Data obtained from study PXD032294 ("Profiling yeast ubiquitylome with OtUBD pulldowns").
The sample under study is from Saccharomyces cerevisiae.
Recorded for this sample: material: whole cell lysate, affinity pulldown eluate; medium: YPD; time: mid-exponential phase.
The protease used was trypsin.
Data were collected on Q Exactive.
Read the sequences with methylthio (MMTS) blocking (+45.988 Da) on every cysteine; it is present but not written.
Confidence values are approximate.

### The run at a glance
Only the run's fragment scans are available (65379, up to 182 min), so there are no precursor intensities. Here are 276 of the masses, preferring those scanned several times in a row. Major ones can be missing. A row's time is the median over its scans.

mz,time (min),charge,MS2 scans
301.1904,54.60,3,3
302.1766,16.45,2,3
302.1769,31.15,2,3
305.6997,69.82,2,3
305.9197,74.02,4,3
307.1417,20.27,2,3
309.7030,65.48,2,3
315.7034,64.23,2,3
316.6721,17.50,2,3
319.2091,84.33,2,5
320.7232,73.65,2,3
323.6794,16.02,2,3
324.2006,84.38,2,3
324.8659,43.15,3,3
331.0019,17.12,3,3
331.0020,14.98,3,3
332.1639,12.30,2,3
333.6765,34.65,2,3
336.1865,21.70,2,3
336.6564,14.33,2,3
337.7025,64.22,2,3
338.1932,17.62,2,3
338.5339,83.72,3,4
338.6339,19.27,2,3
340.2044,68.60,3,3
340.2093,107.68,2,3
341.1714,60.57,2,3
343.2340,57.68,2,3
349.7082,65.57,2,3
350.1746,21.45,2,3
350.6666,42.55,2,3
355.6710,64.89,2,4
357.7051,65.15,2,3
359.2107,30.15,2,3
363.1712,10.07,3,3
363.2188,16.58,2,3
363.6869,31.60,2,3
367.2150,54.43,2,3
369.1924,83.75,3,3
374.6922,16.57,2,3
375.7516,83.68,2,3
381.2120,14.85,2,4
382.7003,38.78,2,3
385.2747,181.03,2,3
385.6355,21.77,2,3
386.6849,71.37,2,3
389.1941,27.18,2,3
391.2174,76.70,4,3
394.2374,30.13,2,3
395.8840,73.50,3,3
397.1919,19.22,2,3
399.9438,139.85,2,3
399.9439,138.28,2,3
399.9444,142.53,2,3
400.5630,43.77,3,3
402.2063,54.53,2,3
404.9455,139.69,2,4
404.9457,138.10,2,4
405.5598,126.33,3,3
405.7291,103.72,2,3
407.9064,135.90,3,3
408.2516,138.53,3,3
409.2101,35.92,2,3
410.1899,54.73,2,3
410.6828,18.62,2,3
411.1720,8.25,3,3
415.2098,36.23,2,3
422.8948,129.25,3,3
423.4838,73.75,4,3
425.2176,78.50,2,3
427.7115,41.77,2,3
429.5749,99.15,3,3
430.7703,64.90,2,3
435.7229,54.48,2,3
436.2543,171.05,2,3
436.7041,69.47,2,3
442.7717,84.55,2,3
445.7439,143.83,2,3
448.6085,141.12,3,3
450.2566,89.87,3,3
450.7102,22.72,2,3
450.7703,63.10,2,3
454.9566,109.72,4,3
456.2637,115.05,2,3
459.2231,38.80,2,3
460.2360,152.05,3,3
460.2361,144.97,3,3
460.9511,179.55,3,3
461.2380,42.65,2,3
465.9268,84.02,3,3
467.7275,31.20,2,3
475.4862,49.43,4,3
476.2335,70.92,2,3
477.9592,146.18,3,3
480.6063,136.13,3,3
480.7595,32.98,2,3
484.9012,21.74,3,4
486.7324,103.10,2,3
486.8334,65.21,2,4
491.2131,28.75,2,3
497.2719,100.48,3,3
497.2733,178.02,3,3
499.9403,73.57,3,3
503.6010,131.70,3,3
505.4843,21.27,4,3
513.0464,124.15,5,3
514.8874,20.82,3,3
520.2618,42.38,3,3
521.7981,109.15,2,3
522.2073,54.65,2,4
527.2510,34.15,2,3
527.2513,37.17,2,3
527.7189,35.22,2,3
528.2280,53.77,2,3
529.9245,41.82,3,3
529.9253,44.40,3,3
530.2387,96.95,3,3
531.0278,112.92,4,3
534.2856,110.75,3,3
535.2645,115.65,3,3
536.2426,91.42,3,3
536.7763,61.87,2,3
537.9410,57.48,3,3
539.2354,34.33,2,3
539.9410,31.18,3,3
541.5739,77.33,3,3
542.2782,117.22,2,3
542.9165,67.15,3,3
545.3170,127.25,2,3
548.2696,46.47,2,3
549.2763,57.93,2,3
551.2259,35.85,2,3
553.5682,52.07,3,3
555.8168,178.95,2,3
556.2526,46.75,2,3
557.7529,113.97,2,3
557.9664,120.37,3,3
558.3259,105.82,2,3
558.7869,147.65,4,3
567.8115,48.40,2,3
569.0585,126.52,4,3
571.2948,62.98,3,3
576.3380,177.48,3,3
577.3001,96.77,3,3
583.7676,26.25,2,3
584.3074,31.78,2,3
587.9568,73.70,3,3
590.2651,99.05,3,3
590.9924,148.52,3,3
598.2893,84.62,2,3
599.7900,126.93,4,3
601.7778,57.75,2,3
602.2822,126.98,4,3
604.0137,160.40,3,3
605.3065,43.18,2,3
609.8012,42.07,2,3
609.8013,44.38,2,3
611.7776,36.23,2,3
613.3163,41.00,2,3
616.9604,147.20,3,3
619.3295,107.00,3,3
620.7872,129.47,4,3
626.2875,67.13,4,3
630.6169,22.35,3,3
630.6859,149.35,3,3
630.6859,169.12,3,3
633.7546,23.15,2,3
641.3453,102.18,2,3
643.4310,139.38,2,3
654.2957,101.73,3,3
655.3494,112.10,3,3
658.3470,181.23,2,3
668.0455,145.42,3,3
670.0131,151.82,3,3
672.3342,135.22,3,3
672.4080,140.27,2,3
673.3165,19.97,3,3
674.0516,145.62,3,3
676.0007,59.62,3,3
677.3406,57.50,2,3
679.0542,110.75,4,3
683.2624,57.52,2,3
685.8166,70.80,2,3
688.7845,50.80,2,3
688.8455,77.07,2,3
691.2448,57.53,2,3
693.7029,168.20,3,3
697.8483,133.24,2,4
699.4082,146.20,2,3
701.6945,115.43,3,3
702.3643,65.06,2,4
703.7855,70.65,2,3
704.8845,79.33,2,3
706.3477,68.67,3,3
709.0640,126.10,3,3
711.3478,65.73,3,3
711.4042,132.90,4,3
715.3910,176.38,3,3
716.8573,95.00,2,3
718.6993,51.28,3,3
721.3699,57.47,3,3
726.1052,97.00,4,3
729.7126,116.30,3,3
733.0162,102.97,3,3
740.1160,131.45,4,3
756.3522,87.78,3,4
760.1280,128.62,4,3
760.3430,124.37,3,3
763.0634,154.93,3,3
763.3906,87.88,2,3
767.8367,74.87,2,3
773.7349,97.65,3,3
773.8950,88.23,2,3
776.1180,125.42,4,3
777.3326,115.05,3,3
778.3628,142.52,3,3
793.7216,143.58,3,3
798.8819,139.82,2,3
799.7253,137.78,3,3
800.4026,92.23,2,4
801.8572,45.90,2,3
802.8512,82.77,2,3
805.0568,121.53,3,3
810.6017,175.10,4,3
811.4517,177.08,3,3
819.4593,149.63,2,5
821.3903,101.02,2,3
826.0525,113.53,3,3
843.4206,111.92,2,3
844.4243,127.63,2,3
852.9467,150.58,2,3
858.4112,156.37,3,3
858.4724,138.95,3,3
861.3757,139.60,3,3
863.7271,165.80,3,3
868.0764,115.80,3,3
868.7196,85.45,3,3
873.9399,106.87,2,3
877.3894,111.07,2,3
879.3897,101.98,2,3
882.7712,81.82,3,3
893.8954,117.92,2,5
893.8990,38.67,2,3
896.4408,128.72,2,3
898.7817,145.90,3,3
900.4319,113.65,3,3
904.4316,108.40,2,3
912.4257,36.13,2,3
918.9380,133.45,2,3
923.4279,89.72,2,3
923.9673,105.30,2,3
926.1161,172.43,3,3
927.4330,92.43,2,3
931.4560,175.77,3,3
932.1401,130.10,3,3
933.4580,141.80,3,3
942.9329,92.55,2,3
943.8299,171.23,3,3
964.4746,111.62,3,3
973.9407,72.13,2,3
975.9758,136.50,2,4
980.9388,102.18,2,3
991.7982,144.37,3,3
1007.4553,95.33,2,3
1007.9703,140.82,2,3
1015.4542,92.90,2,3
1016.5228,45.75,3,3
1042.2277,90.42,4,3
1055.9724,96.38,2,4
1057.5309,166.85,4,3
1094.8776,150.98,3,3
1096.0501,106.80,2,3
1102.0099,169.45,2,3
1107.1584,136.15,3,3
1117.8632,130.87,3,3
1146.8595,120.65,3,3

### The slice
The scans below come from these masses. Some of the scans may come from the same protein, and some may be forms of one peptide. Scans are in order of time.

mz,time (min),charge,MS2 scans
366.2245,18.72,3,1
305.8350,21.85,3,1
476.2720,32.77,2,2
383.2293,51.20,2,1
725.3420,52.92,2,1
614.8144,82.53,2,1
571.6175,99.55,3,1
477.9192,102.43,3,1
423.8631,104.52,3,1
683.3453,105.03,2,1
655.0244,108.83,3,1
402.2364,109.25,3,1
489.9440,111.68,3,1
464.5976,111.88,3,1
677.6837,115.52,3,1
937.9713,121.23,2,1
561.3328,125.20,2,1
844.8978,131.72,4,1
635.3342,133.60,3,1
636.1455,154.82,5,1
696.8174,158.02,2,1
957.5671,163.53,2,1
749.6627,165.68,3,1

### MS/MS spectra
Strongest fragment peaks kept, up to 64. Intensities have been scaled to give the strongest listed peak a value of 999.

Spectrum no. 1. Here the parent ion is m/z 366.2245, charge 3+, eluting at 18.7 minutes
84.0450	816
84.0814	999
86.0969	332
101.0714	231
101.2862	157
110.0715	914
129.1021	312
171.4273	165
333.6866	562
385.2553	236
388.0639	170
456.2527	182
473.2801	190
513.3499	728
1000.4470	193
Assignment: KQQAQPLRK
Estimated probability: 0.90
Source protein: GDP-mannose transporter 1 (VRG4, P40107)
Assigned peaks: 84.0450 = Imm-Q-NH3, 84.0814 = Imm-K-NH3, 86.0969 = Imm-L/I, 101.0714 = Imm-Q, 129.1021 = y(1)-H2O, 456.2527 = b(4), 513.3499 = y(4)

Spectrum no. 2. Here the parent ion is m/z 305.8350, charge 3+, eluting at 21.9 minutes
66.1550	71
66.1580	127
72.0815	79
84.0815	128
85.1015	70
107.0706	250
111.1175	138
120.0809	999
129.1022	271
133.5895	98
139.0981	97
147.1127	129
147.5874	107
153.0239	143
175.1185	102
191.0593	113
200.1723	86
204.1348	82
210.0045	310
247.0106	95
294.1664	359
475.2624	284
Assignment: RHFSNVR
Estimated probability: 0.30
Source protein: E3 ubiquitin-protein ligase HUL5 (HUL5, P53119), if the peptide is right
Assigned peaks: 72.0815 = Imm-V, 120.0809 = Imm-F, 147.5874 = b(2)^2, 175.1185 = y(1), 294.1664 = b(2), 475.2624 = y(4)

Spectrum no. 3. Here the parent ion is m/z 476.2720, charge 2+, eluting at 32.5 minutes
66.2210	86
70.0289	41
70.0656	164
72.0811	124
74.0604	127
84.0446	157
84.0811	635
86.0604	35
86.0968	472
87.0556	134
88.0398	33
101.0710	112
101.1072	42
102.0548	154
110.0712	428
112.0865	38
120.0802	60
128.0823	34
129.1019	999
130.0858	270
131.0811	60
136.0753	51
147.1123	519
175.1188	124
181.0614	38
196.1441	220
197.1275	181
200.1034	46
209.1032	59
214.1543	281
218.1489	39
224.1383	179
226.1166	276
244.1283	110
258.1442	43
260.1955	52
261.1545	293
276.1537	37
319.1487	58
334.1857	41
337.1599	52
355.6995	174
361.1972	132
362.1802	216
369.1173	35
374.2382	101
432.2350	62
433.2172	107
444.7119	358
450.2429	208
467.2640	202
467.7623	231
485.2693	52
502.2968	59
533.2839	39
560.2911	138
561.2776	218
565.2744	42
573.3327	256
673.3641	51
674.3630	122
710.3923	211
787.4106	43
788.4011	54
Assignment: QLHAQINK
Estimated probability: 0.99
Source protein: Guanine nucleotide-binding protein subunit beta (STE4, P18851)
Assigned peaks: 84.0446 = Imm-Q-NH3, 84.0811 = Imm-K-NH3, 86.0968 = Imm-L/I, 87.0556 = Imm-N, 101.0710 = a(1), 101.1072 = Imm-K, 110.0712 = Imm-H, 129.1019 = y(1)-H2O, 130.0858 = y(1)-NH3, 147.1123 = y(1), 200.1034 = int AQ, 209.1032 = int HA, 214.1543 = a(2), 224.1383 = b(2)-H2O, 244.1283 = y(2)-NH3, 261.1545 = y(2), 337.1599 = int HAQ, 355.6995 = y(6)^2, 361.1972 = b(3)-H2O, 362.1802 = b(3)-NH3, 374.2382 = y(3), 432.2350 = b(4)-H2O, 433.2172 = b(4)-NH3, 450.2429 = b(4), 467.2640 = prec-H2O^2, 467.7623 = prec-H2O^2 isotope, 485.2693 = y(4)-NH3, 502.2968 = y(4), 560.2911 = b(5)-H2O, 561.2776 = b(5)-NH3, 573.3327 = y(5), 674.3630 = b(6)-NH3, 710.3923 = y(6), 787.4106 = b(7)-H2O, 788.4011 = b(7)-NH3

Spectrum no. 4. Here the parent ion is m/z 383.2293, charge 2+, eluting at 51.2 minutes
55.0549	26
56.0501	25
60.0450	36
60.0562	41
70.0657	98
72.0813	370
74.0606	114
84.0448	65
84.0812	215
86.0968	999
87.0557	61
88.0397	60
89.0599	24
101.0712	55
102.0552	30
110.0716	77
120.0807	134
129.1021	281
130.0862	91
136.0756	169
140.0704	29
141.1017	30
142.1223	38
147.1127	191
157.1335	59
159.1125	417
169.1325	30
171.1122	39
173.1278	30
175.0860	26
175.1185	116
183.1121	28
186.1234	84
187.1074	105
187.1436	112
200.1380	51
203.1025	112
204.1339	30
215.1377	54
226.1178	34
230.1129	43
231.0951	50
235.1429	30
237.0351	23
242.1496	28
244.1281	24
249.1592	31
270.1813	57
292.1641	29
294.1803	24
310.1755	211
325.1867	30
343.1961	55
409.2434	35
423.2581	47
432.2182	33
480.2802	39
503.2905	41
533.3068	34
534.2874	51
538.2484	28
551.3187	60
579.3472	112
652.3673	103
Assignment: SVVAVYK
Estimated probability: 0.99
Source protein: Actin-related protein 2/3 complex subunit 1 (ARC40, P38328)
Assigned peaks: 60.0450 = a(1), 72.0813 = Imm-V, 84.0812 = Imm-K-NH3, 129.1021 = y(1)-H2O, 130.0862 = y(1)-NH3, 136.0756 = Imm-Y, 147.1127 = y(1), 159.1125 = a(2), 187.1074 = b(2), 270.1813 = int VVA, 292.1641 = y(2)-H2O, 310.1755 = y(2), 409.2434 = y(3), 480.2802 = y(4), 579.3472 = y(5)

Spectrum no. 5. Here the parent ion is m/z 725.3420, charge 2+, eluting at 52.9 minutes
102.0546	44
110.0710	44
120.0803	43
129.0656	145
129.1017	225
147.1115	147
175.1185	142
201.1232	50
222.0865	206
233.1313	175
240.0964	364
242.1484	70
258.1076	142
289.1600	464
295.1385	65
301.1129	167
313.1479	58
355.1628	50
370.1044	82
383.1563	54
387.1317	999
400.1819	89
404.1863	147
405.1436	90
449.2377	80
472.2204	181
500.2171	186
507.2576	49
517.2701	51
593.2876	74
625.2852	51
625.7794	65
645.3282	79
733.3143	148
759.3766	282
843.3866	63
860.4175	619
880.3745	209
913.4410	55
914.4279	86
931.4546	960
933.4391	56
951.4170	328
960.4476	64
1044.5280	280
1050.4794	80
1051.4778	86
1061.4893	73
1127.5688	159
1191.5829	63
Assignment: AGLM(+15.99)TGGISGDANNR
Estimated probability: 0.90
Source protein: Structural maintenance of chromosomes protein 1 (SMC1, P32908)
Assigned peaks: 129.0656 = b(2), 175.1185 = y(1), 242.1484 = b(3), 289.1600 = y(2), 472.2204 = b(5)-H2O, 733.3143 = y(7), 843.3866 = b(10)-H2O, 960.4476 = y(10), 1061.4893 = y(11)
Probable second peptide in the scan: EQM(+15.99)IATNQLDNR, charge 2, m/z 724.85; its peaks: 258.1076 = b(2), 404.1863 = y(3), 405.1436 = b(3), 517.2701 = y(4), 645.3282 = y(5), 860.4175 = y(7), 931.4546 = y(8)

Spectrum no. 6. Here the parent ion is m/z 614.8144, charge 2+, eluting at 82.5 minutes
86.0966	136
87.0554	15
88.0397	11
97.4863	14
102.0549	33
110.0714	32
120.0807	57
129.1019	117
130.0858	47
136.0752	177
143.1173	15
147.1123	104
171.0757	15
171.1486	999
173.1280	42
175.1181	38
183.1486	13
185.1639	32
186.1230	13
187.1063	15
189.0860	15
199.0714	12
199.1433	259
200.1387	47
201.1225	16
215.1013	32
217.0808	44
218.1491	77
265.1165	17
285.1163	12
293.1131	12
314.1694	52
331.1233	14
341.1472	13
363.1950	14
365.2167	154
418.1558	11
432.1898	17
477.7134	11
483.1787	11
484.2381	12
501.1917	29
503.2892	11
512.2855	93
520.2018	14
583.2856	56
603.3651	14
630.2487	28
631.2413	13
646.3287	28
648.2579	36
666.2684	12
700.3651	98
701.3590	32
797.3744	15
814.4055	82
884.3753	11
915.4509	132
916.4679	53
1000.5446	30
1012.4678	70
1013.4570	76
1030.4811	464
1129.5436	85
Assignment: VVDTNSTFFAK
Estimated probability: 0.99
Source protein: Uncharacterized protein YMR178W (YMR178W, Q03219)
Assigned peaks: 87.0554 = Imm-N, 88.0397 = Imm-D, 120.0807 = Imm-F, 129.1019 = y(1)-H2O, 130.0858 = y(1)-NH3, 147.1123 = y(1), 171.0757 = int ST-H2O, 171.1486 = a(2), 187.1063 = int VD-CO, 189.0860 = int ST, 199.0714 = int DT-H2O, 199.1433 = b(2), 200.1387 = y(2)-H2O, 201.1225 = y(2)-NH3, 215.1013 = int VD, 217.0808 = int DT, 218.1491 = y(2), 314.1694 = b(3), 331.1233 = int DTN, 365.2167 = y(3), 418.1558 = int DTNS, 512.2855 = y(4), 700.3651 = y(6), 797.3744 = y(7)-NH3, 814.4055 = y(7), 915.4509 = y(8), 1012.4678 = y(9)-H2O, 1013.4570 = y(9)-NH3, 1030.4811 = y(9), 1129.5436 = y(10)

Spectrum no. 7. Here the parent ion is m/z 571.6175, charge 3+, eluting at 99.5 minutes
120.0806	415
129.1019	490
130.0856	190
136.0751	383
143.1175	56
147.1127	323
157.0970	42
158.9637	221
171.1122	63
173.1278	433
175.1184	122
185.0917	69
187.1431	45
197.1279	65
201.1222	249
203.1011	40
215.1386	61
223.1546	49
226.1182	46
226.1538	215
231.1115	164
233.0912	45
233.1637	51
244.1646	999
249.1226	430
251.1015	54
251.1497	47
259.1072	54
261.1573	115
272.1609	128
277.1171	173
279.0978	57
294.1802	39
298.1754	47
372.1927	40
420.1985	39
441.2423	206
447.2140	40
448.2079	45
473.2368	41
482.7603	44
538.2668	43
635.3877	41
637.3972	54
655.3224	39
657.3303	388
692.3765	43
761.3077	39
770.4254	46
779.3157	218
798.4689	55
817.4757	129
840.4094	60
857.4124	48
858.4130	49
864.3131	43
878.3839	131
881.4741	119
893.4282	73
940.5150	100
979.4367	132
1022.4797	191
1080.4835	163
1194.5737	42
Assignment: EFLTTVSDEGFKDPK
Estimated probability: 0.90
Source protein: E3 ubiquitin-protein ligase HUL5 (HUL5, P53119)
Assigned peaks: 120.0806 = Imm-F, 129.1019 = y(1)-H2O, 130.0856 = y(1)-NH3, 147.1127 = y(1), 226.1538 = y(2)-H2O, 244.1646 = y(2), 249.1226 = a(2), 259.1072 = b(2)-H2O, 277.1171 = b(2), 372.1927 = b(3)-H2O, 473.2368 = b(4)-H2O, 893.4282 = b(8), 1022.4797 = b(9)

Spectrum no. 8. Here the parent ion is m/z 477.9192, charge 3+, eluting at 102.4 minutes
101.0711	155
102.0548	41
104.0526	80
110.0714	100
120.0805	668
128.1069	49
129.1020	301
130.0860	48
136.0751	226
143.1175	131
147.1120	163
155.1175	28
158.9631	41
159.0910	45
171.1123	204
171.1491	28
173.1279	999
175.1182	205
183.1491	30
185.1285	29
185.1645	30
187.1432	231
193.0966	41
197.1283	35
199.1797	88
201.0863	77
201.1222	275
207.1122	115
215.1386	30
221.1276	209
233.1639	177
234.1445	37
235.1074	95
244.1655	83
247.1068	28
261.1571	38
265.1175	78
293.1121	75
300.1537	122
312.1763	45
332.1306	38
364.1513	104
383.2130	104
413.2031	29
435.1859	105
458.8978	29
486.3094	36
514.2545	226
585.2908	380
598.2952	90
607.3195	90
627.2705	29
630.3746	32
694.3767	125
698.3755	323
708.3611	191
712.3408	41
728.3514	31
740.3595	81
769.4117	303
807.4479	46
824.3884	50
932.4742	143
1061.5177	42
Assignment: TVVAEYAIAMAHR
Estimated probability: 0.99
Source protein: Antiviral helicase SKI2 (SKI2, P35207)
Assigned peaks: 102.0548 = Imm-E, 104.0526 = Imm-M, 110.0714 = Imm-H, 136.0751 = Imm-Y, 143.1175 = int VA-CO, 171.1123 = int VA, 173.1279 = a(2), 175.1182 = y(1), 185.1285 = int AI, 201.0863 = int AE, 201.1222 = b(2), 207.1122 = int YA-CO, 235.1074 = int YA, 265.1175 = int EY-CO, 293.1121 = int EY, 300.1537 = int VAE, 312.1763 = y(2), 364.1513 = int AEY, 383.2130 = y(3), 435.1859 = int AEYA, 514.2545 = y(4), 585.2908 = y(5), 698.3755 = y(6), 769.4117 = y(7), 932.4742 = y(8), 1061.5177 = y(9)

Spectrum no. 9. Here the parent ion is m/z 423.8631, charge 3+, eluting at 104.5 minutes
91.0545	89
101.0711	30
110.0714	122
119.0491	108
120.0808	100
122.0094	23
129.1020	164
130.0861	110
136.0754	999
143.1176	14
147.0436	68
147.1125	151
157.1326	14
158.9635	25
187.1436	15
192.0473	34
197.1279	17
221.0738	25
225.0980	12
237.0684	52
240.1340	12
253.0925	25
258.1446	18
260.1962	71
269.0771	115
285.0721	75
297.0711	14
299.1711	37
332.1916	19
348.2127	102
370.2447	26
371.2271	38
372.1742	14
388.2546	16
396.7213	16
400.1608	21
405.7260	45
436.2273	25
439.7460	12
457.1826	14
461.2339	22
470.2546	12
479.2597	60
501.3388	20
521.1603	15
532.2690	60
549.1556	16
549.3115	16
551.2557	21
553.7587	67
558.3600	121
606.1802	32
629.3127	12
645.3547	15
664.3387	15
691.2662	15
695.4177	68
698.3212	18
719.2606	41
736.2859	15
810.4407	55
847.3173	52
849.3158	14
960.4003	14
Assignment: YCFDHGIQLK
Estimated probability: 0.99
Source protein: Uncharacterized protein YMR178W (YMR178W, Q03219)
Assigned peaks: 101.0711 = Imm-Q, 110.0714 = Imm-H, 120.0808 = Imm-F, 129.1020 = y(1)-H2O, 130.0861 = y(1)-NH3, 136.0754 = Imm-Y, 147.1125 = y(1), 225.0980 = int DH-CO, 253.0925 = int DH, 260.1962 = y(2), 269.0771 = int CF-CO, 285.0721 = a(2), 297.0711 = int CF, 299.1711 = int GIQ, 348.2127 = y(6)^2, 370.2447 = y(3)-H2O, 371.2271 = y(3)-NH3, 388.2546 = y(3), 396.7213 = y(7)-H2O^2, 400.1608 = int FDH, 405.7260 = y(7)^2, 436.2273 = int HGIQ, 457.1826 = int FDHG, 470.2546 = y(8)-H2O^2, 479.2597 = y(8)^2, 501.3388 = y(4), 549.1556 = int CFDH, 553.7587 = y(9)^2, 558.3600 = y(5), 695.4177 = y(6), 810.4407 = y(7)

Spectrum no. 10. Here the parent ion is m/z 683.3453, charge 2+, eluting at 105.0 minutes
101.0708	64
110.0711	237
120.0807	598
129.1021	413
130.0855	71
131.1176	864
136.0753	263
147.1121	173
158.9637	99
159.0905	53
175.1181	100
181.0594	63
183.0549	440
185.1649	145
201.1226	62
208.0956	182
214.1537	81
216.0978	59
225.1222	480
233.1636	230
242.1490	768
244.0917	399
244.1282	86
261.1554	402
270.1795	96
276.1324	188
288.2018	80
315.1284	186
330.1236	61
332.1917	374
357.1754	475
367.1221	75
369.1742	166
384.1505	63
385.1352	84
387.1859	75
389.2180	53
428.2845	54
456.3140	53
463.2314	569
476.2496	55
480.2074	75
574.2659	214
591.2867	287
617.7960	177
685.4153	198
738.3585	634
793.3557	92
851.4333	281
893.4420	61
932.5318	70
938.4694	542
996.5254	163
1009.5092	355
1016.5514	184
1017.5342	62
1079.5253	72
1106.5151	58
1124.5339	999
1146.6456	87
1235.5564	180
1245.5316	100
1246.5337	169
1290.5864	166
Assignment: IQDASLFQMANK
Estimated probability: 0.99
Source protein: Guanine nucleotide-binding protein subunit beta (STE4, P18851)
Assigned peaks: 101.0708 = Imm-Q, 120.0807 = Imm-F, 129.1021 = y(1)-H2O, 130.0855 = y(1)-NH3, 147.1121 = y(1), 201.1226 = int SL, 214.1537 = a(2), 216.0978 = int QD-CO, 225.1222 = b(2)-NH3, 242.1490 = b(2), 244.0917 = int QD, 244.1282 = y(2)-NH3, 261.1554 = y(2), 276.1324 = int FQ, 315.1284 = int QDA, 332.1917 = y(3), 357.1754 = b(3), 387.1859 = int DASL, 389.2180 = int LFQ, 463.2314 = y(4), 476.2496 = int SLFQ, 574.2659 = y(5)-NH3, 591.2867 = y(5), 617.7960 = y(11)-H2O^2, 738.3585 = y(6), 851.4333 = y(7), 938.4694 = y(8), 1009.5092 = y(9), 1106.5151 = y(10)-H2O, 1124.5339 = y(10), 1235.5564 = y(11)-NH3

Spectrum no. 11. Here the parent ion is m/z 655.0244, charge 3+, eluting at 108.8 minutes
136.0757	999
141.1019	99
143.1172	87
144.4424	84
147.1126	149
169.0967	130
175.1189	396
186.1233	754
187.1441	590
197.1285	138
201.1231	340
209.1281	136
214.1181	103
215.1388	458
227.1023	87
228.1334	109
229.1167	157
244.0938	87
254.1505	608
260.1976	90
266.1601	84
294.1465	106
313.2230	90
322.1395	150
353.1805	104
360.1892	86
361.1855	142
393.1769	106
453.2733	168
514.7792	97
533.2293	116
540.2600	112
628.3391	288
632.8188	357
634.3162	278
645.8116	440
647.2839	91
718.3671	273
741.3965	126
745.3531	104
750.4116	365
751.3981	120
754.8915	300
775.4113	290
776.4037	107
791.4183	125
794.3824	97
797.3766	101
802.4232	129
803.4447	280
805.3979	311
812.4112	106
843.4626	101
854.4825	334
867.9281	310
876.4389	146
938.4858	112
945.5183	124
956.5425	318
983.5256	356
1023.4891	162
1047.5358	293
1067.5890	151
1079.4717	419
Assignment: HKPVVNQIEISPWIM(+15.99)R
Estimated probability: 0.90
Source protein: Uncharacterized oxidoreductase YJR096W (YJR096W, P47137)
Assigned peaks: 175.1189 = y(1), 266.1601 = b(2), 514.7792 = b(9)-NH3^2, 718.3671 = y(5), 741.3965 = y(6)-CH4SO, 751.3981 = y(12)^2, 803.4447 = b(7), 805.3979 = y(6), 854.4825 = y(7)-CH4SO, 983.5256 = y(8)-CH4SO, 1047.5358 = y(8)

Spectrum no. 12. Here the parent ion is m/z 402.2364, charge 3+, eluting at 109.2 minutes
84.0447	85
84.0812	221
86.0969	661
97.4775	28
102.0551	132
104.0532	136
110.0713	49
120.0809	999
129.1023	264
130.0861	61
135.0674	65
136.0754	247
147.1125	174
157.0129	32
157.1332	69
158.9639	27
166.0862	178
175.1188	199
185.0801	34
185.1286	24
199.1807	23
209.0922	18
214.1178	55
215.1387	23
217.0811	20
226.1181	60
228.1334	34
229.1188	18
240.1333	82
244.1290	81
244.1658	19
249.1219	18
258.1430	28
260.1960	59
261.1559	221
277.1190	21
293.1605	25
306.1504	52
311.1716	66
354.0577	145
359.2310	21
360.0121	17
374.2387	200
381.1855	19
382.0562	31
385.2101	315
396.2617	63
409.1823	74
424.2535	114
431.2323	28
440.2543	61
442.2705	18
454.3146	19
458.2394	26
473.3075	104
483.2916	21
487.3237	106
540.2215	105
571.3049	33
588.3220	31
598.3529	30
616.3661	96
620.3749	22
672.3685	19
Assignment: EKAIFEILNK
Estimated probability: 0.99
Source protein: V-type proton ATPase subunit a, vacuolar isoform (VPH1, P32563)
Assigned peaks: 84.0447 = Imm-E-H2O, 84.0812 = Imm-K-NH3, 86.0969 = Imm-L/I, 102.0551 = a(1), 120.0809 = Imm-F, 129.1023 = y(1)-H2O, 130.0861 = y(1)-NH3, 147.1125 = y(1), 157.1332 = int AI-CO, 185.1286 = int AI, 228.1334 = int LN, 240.1333 = b(2)-H2O, 244.1290 = y(2)-NH3, 244.1658 = y(4)^2, 249.1219 = int FE-CO, 258.1430 = b(2), 261.1559 = y(2), 277.1190 = int FE, 311.1716 = b(3)-H2O, 374.2387 = y(3), 424.2535 = b(4)-H2O, 442.2705 = b(4), 487.3237 = y(4), 598.3529 = y(5)-H2O, 616.3661 = y(5)

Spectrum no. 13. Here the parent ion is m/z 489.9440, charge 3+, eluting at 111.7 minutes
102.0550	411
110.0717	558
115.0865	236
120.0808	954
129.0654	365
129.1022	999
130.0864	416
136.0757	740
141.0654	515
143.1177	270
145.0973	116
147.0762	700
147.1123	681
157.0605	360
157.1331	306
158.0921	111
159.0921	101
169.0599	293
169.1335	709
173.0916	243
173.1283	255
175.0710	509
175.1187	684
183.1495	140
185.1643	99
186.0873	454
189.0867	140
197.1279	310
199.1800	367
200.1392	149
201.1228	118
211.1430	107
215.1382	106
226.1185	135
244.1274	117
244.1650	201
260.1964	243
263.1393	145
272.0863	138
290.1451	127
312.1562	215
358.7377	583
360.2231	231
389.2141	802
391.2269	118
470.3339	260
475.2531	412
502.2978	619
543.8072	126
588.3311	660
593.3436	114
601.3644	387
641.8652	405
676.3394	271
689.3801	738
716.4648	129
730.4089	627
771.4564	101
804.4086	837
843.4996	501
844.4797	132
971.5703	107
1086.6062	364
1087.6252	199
Assignment: ANPVDKLEVIVDR
Estimated probability: 0.99
Source protein: Transcriptional regulatory protein DEP1 (DEP1, P31385)
Assigned peaks: 102.0550 = Imm-E, 158.0921 = a(2), 169.0599 = b(2)-NH3, 175.1187 = y(1), 186.0873 = b(2), 290.1451 = y(2), 312.1562 = int PVD, 389.2141 = y(3), 475.2531 = b(9)-NH3^2, 502.2978 = y(4), 543.8072 = y(9)^2, 593.3436 = y(10)^2, 601.3644 = y(5), 641.8652 = y(11)^2, 730.4089 = y(6), 843.4996 = y(7), 1086.6062 = y(9)

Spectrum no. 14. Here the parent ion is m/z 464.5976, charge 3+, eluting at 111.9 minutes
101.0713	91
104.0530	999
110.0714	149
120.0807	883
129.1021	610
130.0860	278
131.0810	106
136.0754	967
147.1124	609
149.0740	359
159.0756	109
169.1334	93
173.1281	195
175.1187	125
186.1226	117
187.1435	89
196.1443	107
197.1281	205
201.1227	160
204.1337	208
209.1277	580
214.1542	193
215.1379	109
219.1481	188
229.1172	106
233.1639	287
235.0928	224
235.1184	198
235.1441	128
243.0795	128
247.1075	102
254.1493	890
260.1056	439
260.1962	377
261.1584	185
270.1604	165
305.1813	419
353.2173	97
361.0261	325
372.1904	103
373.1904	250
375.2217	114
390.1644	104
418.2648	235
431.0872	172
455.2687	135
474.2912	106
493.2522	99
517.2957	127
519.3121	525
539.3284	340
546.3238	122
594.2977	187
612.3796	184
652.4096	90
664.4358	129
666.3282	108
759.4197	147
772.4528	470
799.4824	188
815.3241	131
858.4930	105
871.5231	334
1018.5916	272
Assignment: TGSIPHFLPAVPR
Estimated probability: 0.90
Source protein: Putative uncharacterized protein YHR045W (YHR045W, P38775)
Assigned peaks: 110.0714 = Imm-H, 120.0807 = Imm-F, 131.0810 = a(2), 159.0756 = b(2), 175.1187 = y(1), 186.1226 = y(3)^2, 517.2957 = y(9)^2, 539.3284 = y(5), 652.4096 = y(6), 799.4824 = y(7)

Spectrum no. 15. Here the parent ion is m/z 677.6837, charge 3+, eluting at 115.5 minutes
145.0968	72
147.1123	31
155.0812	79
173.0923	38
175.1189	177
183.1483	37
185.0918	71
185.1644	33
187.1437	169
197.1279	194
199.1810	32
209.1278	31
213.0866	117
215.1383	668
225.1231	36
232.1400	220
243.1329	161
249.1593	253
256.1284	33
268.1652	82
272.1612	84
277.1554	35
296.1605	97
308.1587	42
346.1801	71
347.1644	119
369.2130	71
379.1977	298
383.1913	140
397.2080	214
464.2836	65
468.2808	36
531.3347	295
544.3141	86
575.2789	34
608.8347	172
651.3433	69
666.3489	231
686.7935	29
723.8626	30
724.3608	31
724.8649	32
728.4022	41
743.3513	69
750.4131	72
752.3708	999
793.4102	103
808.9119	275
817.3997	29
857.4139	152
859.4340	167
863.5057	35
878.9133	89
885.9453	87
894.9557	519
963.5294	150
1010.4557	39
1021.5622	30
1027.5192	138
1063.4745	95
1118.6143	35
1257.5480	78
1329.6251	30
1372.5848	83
Assignment: EIATIGDDETQIVDTVRR
Estimated probability: 0.99
Source protein: Uncharacterized protein YMR178W (YMR178W, Q03219)
Assigned peaks: 145.0968 = int AT-CO, 155.0812 = int AT-H2O, 173.0923 = int AT, 175.1189 = y(1), 215.1383 = a(2), 225.1231 = b(2)-H2O, 243.1329 = b(2), 272.1612 = int TIG, 296.1605 = b(3)-H2O, 397.2080 = b(4)-H2O, 531.3347 = y(4), 544.3141 = y(9)^2, 608.8347 = y(10)^2, 666.3489 = y(11)^2, 723.8626 = y(12)^2, 724.3608 = y(12)^2 isotope, 724.8649 = y(12)^2 2nd isotope, 728.4022 = y(6)-NH3, 752.3708 = y(13)^2, 808.9119 = y(14)^2, 859.4340 = y(15)^2, 885.9453 = y(16)-H2O^2, 894.9557 = y(16)^2

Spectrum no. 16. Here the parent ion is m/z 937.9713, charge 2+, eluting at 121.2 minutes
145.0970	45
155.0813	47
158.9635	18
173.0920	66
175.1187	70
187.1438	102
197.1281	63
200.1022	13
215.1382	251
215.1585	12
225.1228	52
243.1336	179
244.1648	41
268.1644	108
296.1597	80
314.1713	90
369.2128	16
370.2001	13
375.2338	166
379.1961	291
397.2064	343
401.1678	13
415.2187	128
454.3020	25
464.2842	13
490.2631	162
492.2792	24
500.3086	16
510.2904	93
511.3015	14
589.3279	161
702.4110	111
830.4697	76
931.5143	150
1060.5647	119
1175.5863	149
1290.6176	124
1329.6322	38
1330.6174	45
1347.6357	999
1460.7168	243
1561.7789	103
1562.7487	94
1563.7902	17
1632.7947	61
Against scan 15, the neutral mass is about 156.10 Da lighter. Shared peaks include that scan's b(2) and y(1). Moved by the same mass: scan 15's y(4) to 375.2338 (y(3) here).
Assignment: EIATIGDDETQIVDTVR
Estimated probability: 0.99
Source protein: Uncharacterized protein YMR178W (YMR178W, Q03219)
Assigned peaks: 145.0970 = int AT-CO, 155.0813 = int AT-H2O, 173.0920 = int AT, 175.1187 = y(1), 215.1382 = a(2), 225.1228 = b(2)-H2O, 243.1336 = b(2), 296.1597 = b(3)-H2O, 314.1713 = b(3), 375.2338 = y(3), 397.2064 = b(4)-H2O, 401.1678 = int IGDD, 415.2187 = b(4), 490.2631 = y(4), 510.2904 = b(5)-H2O, 589.3279 = y(5), 702.4110 = y(6), 830.4697 = y(7), 931.5143 = y(8), 1060.5647 = y(9), 1175.5863 = y(10), 1290.6176 = y(11), 1329.6322 = y(12)-H2O, 1330.6174 = y(12)-NH3, 1347.6357 = y(12), 1460.7168 = y(13), 1561.7789 = y(14), 1632.7947 = y(15)

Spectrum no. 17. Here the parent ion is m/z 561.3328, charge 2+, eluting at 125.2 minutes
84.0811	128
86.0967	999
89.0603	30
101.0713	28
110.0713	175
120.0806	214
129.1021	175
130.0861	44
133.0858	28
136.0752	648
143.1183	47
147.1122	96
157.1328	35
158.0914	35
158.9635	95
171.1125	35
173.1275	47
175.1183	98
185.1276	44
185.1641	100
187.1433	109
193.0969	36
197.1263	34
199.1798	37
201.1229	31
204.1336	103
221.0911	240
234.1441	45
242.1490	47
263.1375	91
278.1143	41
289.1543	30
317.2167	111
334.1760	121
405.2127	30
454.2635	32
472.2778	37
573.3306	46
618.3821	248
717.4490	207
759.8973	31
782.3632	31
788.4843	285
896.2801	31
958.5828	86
Assignment: YGLAVSTILGK
Estimated probability: 0.99
Source protein: Structural maintenance of chromosomes protein 1 (SMC1, P32908)
Assigned peaks: 84.0811 = Imm-K-NH3, 86.0967 = Imm-L/I, 129.1021 = y(1)-H2O, 130.0861 = y(1)-NH3, 136.0752 = Imm-Y, 143.1183 = int GL-CO, 147.1122 = y(1), 157.1328 = int LA-CO, 171.1125 = int GL, 185.1276 = int LA, 193.0969 = a(2), 204.1336 = y(2), 221.0911 = b(2), 242.1490 = int GLA, 317.2167 = y(3), 334.1760 = b(3), 405.2127 = b(4), 618.3821 = y(6), 717.4490 = y(7), 788.4843 = y(8), 958.5828 = y(10)

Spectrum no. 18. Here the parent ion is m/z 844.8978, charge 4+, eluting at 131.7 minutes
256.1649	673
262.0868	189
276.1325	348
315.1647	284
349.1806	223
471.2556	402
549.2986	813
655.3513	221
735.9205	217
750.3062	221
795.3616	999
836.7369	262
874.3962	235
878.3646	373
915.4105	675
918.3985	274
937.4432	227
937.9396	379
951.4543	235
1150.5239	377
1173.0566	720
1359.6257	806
Assignment: not identified

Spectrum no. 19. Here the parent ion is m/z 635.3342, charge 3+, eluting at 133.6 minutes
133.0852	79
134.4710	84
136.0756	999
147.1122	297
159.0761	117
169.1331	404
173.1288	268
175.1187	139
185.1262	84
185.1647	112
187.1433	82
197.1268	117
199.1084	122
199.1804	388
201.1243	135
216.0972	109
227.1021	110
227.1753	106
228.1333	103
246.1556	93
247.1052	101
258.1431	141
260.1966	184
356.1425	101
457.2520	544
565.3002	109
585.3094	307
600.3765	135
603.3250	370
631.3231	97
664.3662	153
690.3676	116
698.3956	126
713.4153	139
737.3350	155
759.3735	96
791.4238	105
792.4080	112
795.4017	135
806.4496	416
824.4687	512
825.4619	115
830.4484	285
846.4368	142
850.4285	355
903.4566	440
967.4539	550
Assignment: IHEVEEILNELQPNAR
Estimated probability: 0.90
Source protein: Structural maintenance of chromosomes protein 1 (SMC1, P32908)
Assigned peaks: 175.1187 = y(1), 246.1556 = y(2), 457.2520 = y(4), 585.3094 = y(5), 698.3956 = y(6), 850.4285 = b(7)

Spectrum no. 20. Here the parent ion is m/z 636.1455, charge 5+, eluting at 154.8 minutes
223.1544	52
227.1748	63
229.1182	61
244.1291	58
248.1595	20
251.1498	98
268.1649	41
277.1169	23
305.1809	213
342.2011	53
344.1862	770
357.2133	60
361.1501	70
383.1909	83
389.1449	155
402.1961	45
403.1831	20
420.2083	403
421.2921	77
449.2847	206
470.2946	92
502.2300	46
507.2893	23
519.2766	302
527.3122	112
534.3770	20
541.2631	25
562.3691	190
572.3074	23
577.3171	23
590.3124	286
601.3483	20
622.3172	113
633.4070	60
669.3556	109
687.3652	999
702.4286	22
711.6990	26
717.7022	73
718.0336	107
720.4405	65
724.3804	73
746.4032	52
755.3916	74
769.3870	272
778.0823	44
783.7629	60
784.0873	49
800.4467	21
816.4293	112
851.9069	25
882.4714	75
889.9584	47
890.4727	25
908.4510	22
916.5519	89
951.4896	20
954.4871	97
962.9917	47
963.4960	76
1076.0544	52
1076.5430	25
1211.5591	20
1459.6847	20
Assignment: VVLHIASPVHFNTTDFEKDLLIPAVN(+0.98)GTK
Estimated probability: 0.99
Source protein: Putative uncharacterized oxidoreductase YGL039W (YGL039W, P53183)
Assigned peaks: 223.1544 = int LH-CO, 227.1748 = int LL, 229.1182 = int DL, 244.1291 = int KD, 248.1595 = y(2), 251.1498 = int LH, 268.1649 = int PAV, 277.1169 = int FE, 305.1809 = y(3), 342.2011 = int DLL, 344.1862 = y(7)^2, 357.2133 = int KDL, 383.1909 = int PAVN(+0.98), 402.1961 = y(4)-H2O, 403.1831 = y(4)-NH3, 420.2083 = y(4), 421.2921 = a(4), 449.2847 = b(4), 470.2946 = int KDLL, 519.2766 = y(5), 527.3122 = b(10)^2, 534.3770 = a(5), 541.2631 = int PAVN(+0.98)GT, 562.3691 = b(5), 572.3074 = y(6)-H2O, 590.3124 = y(6), 633.4070 = b(6), 669.3556 = y(7)-H2O, 687.3652 = y(7), 702.4286 = b(7)-H2O, 717.7022 = b(19)^3, 718.0336 = b(19)^3 isotope, 720.4405 = b(7), 755.3916 = b(20)^3, 800.4467 = y(8), 816.4293 = b(15)^2, 889.9584 = b(16)^2, 916.5519 = b(9), 954.4871 = b(17)^2, 1076.0544 = b(19)^2

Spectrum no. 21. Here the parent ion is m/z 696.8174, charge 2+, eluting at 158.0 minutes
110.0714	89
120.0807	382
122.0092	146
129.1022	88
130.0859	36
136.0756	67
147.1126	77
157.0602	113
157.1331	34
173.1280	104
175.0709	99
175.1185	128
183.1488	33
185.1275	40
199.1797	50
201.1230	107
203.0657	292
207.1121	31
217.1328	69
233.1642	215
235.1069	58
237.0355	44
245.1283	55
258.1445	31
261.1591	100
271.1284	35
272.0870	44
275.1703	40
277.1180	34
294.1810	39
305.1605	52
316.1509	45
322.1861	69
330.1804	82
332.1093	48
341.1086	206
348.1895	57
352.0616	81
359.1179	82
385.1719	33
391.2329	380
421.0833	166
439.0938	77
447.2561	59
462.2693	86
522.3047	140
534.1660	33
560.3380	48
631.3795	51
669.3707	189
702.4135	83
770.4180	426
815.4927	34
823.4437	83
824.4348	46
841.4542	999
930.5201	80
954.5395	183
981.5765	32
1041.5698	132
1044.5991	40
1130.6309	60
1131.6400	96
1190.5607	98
Assignment: SDCSIATFSLFR
Estimated probability: 0.99
Source protein: Guanine nucleotide-binding protein subunit beta (STE4, P18851)
Assigned peaks: 120.0807 = Imm-F, 157.1331 = int IA-CO, 173.1280 = int SI-CO, 175.0709 = a(2), 175.1185 = y(1), 185.1275 = int IA, 201.1230 = int SI, 203.0657 = b(2), 207.1121 = int FS-CO, 233.1642 = int LF-CO, 235.1069 = int FS, 237.0355 = int CS, 261.1591 = int LF, 305.1605 = y(2)-NH3, 322.1861 = y(2), 330.1804 = int FSL-H2O, 348.1895 = int FSL, 352.0616 = b(3), 421.0833 = b(4)-H2O, 439.0938 = b(4), 522.3047 = y(4), 534.1660 = b(5)-H2O, 669.3707 = y(5), 770.4180 = y(6), 823.4437 = y(7)-H2O, 824.4348 = y(7)-NH3, 841.4542 = y(7), 954.5395 = y(8), 1041.5698 = y(9), 1190.5607 = y(10)

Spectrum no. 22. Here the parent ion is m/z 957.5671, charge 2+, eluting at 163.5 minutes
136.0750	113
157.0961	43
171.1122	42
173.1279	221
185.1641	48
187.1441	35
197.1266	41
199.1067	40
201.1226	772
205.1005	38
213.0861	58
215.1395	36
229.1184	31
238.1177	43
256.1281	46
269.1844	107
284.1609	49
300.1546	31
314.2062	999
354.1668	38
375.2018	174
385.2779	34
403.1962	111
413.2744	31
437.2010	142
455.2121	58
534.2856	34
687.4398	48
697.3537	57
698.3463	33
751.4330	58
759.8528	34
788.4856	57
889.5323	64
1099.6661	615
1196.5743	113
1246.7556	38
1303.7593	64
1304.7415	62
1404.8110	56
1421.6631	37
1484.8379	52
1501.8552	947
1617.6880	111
Assignment: SILVPTGFPLTTGLGLSLK
Estimated probability: 0.99
Source protein: Putative uncharacterized protein YHR045W (YHR045W, P38775)
Assigned peaks: 171.1122 = int GL, 173.1279 = a(2), 187.1441 = int LT-CO, 197.1266 = int VP, 199.1067 = int PT, 201.1226 = b(2), 215.1395 = int LT, 238.1177 = int PTG-H2O, 256.1281 = int PTG, 314.2062 = b(3), 385.2779 = a(4), 403.1962 = int PTGF, 413.2744 = b(4), 687.4398 = y(7), 751.4330 = y(15)^2, 788.4856 = y(8), 889.5323 = y(9), 1099.6661 = y(11), 1303.7593 = y(13), 1404.8110 = y(14), 1484.8379 = y(15)-NH3, 1501.8552 = y(15)

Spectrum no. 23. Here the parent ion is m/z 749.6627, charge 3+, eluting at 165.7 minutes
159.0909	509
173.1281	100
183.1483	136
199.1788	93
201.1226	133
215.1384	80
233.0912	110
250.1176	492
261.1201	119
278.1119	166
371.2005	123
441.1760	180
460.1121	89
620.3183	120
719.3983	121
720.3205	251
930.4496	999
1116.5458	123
Assignment: NYYVCDDLWVPICSISHK
Estimated probability: 0.90
Source protein: Uncharacterized protein YMR178W (YMR178W, Q03219)
Assigned peaks: 159.0909 = Imm-W, 173.1281 = int SI-CO, 201.1226 = int SI, 250.1176 = a(2), 278.1119 = b(2), 371.2005 = y(3), 441.1760 = b(3), 720.3205 = y(6), 930.4496 = y(8)

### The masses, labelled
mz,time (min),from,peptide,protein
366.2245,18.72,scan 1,KQQAQPLRK,VRG4
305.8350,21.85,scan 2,RHFSNVR (only a guess),"HUL5, if the peptide is right"
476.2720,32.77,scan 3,QLHAQINK,STE4
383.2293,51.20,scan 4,SVVAVYK,ARC40
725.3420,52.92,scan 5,AGLM(+15.99)TGGISGDANNR,SMC1
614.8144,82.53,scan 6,VVDTNSTFFAK,YMR178W
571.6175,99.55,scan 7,EFLTTVSDEGFKDPK,HUL5
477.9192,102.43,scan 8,TVVAEYAIAMAHR,SKI2
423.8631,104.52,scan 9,YCFDHGIQLK,YMR178W
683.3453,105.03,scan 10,IQDASLFQMANK,STE4
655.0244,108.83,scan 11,HKPVVNQIEISPWIM(+15.99)R,YJR096W
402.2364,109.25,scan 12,EKAIFEILNK,VPH1
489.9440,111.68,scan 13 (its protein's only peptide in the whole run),ANPVDKLEVIVDR,DEP1 (rests on one peptide)
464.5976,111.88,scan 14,TGSIPHFLPAVPR,YHR045W
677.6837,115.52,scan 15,EIATIGDDETQIVDTVRR,YMR178W
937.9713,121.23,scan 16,EIATIGDDETQIVDTVR,YMR178W
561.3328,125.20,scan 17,YGLAVSTILGK,SMC1
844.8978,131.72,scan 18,not assigned,-
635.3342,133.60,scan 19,IHEVEEILNELQPNAR,SMC1
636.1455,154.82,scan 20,VVLHIASPVHFNTTDFEKDLLIPAVN(+0.98)GTK,YGL039W
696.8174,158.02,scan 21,SDCSIATFSLFR,STE4
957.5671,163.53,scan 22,SILVPTGFPLTTGLGLSLK,YHR045W
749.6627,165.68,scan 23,NYYVCDDLWVPICSISHK,YMR178W

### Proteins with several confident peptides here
- Scans 3, 10 and 21: 3 peptides of Guanine nucleotide-binding protein subunit beta (STE4, P18851). These scans cover residues 48-55, 60-71 and 301-312 of its 423 residues.
- Scans 5, 17 and 19: 3 peptides of Structural maintenance of chromosomes protein 1 (SMC1, P32908). These scans cover residues 544-554, 662-676 and 1005-1020 of its 1225 residues.
- Scans 6, 9, 15, 16 and 23: 5 peptides of Uncharacterized protein YMR178W (YMR178W, Q03219). These scans cover residues 20-58 and 134-151 of its 274 residues.
- Scans 14 and 22: 2 peptides of Putative uncharacterized protein YHR045W (YHR045W, P38775). These scans cover residues 60-78 and 161-173 of its 560 residues.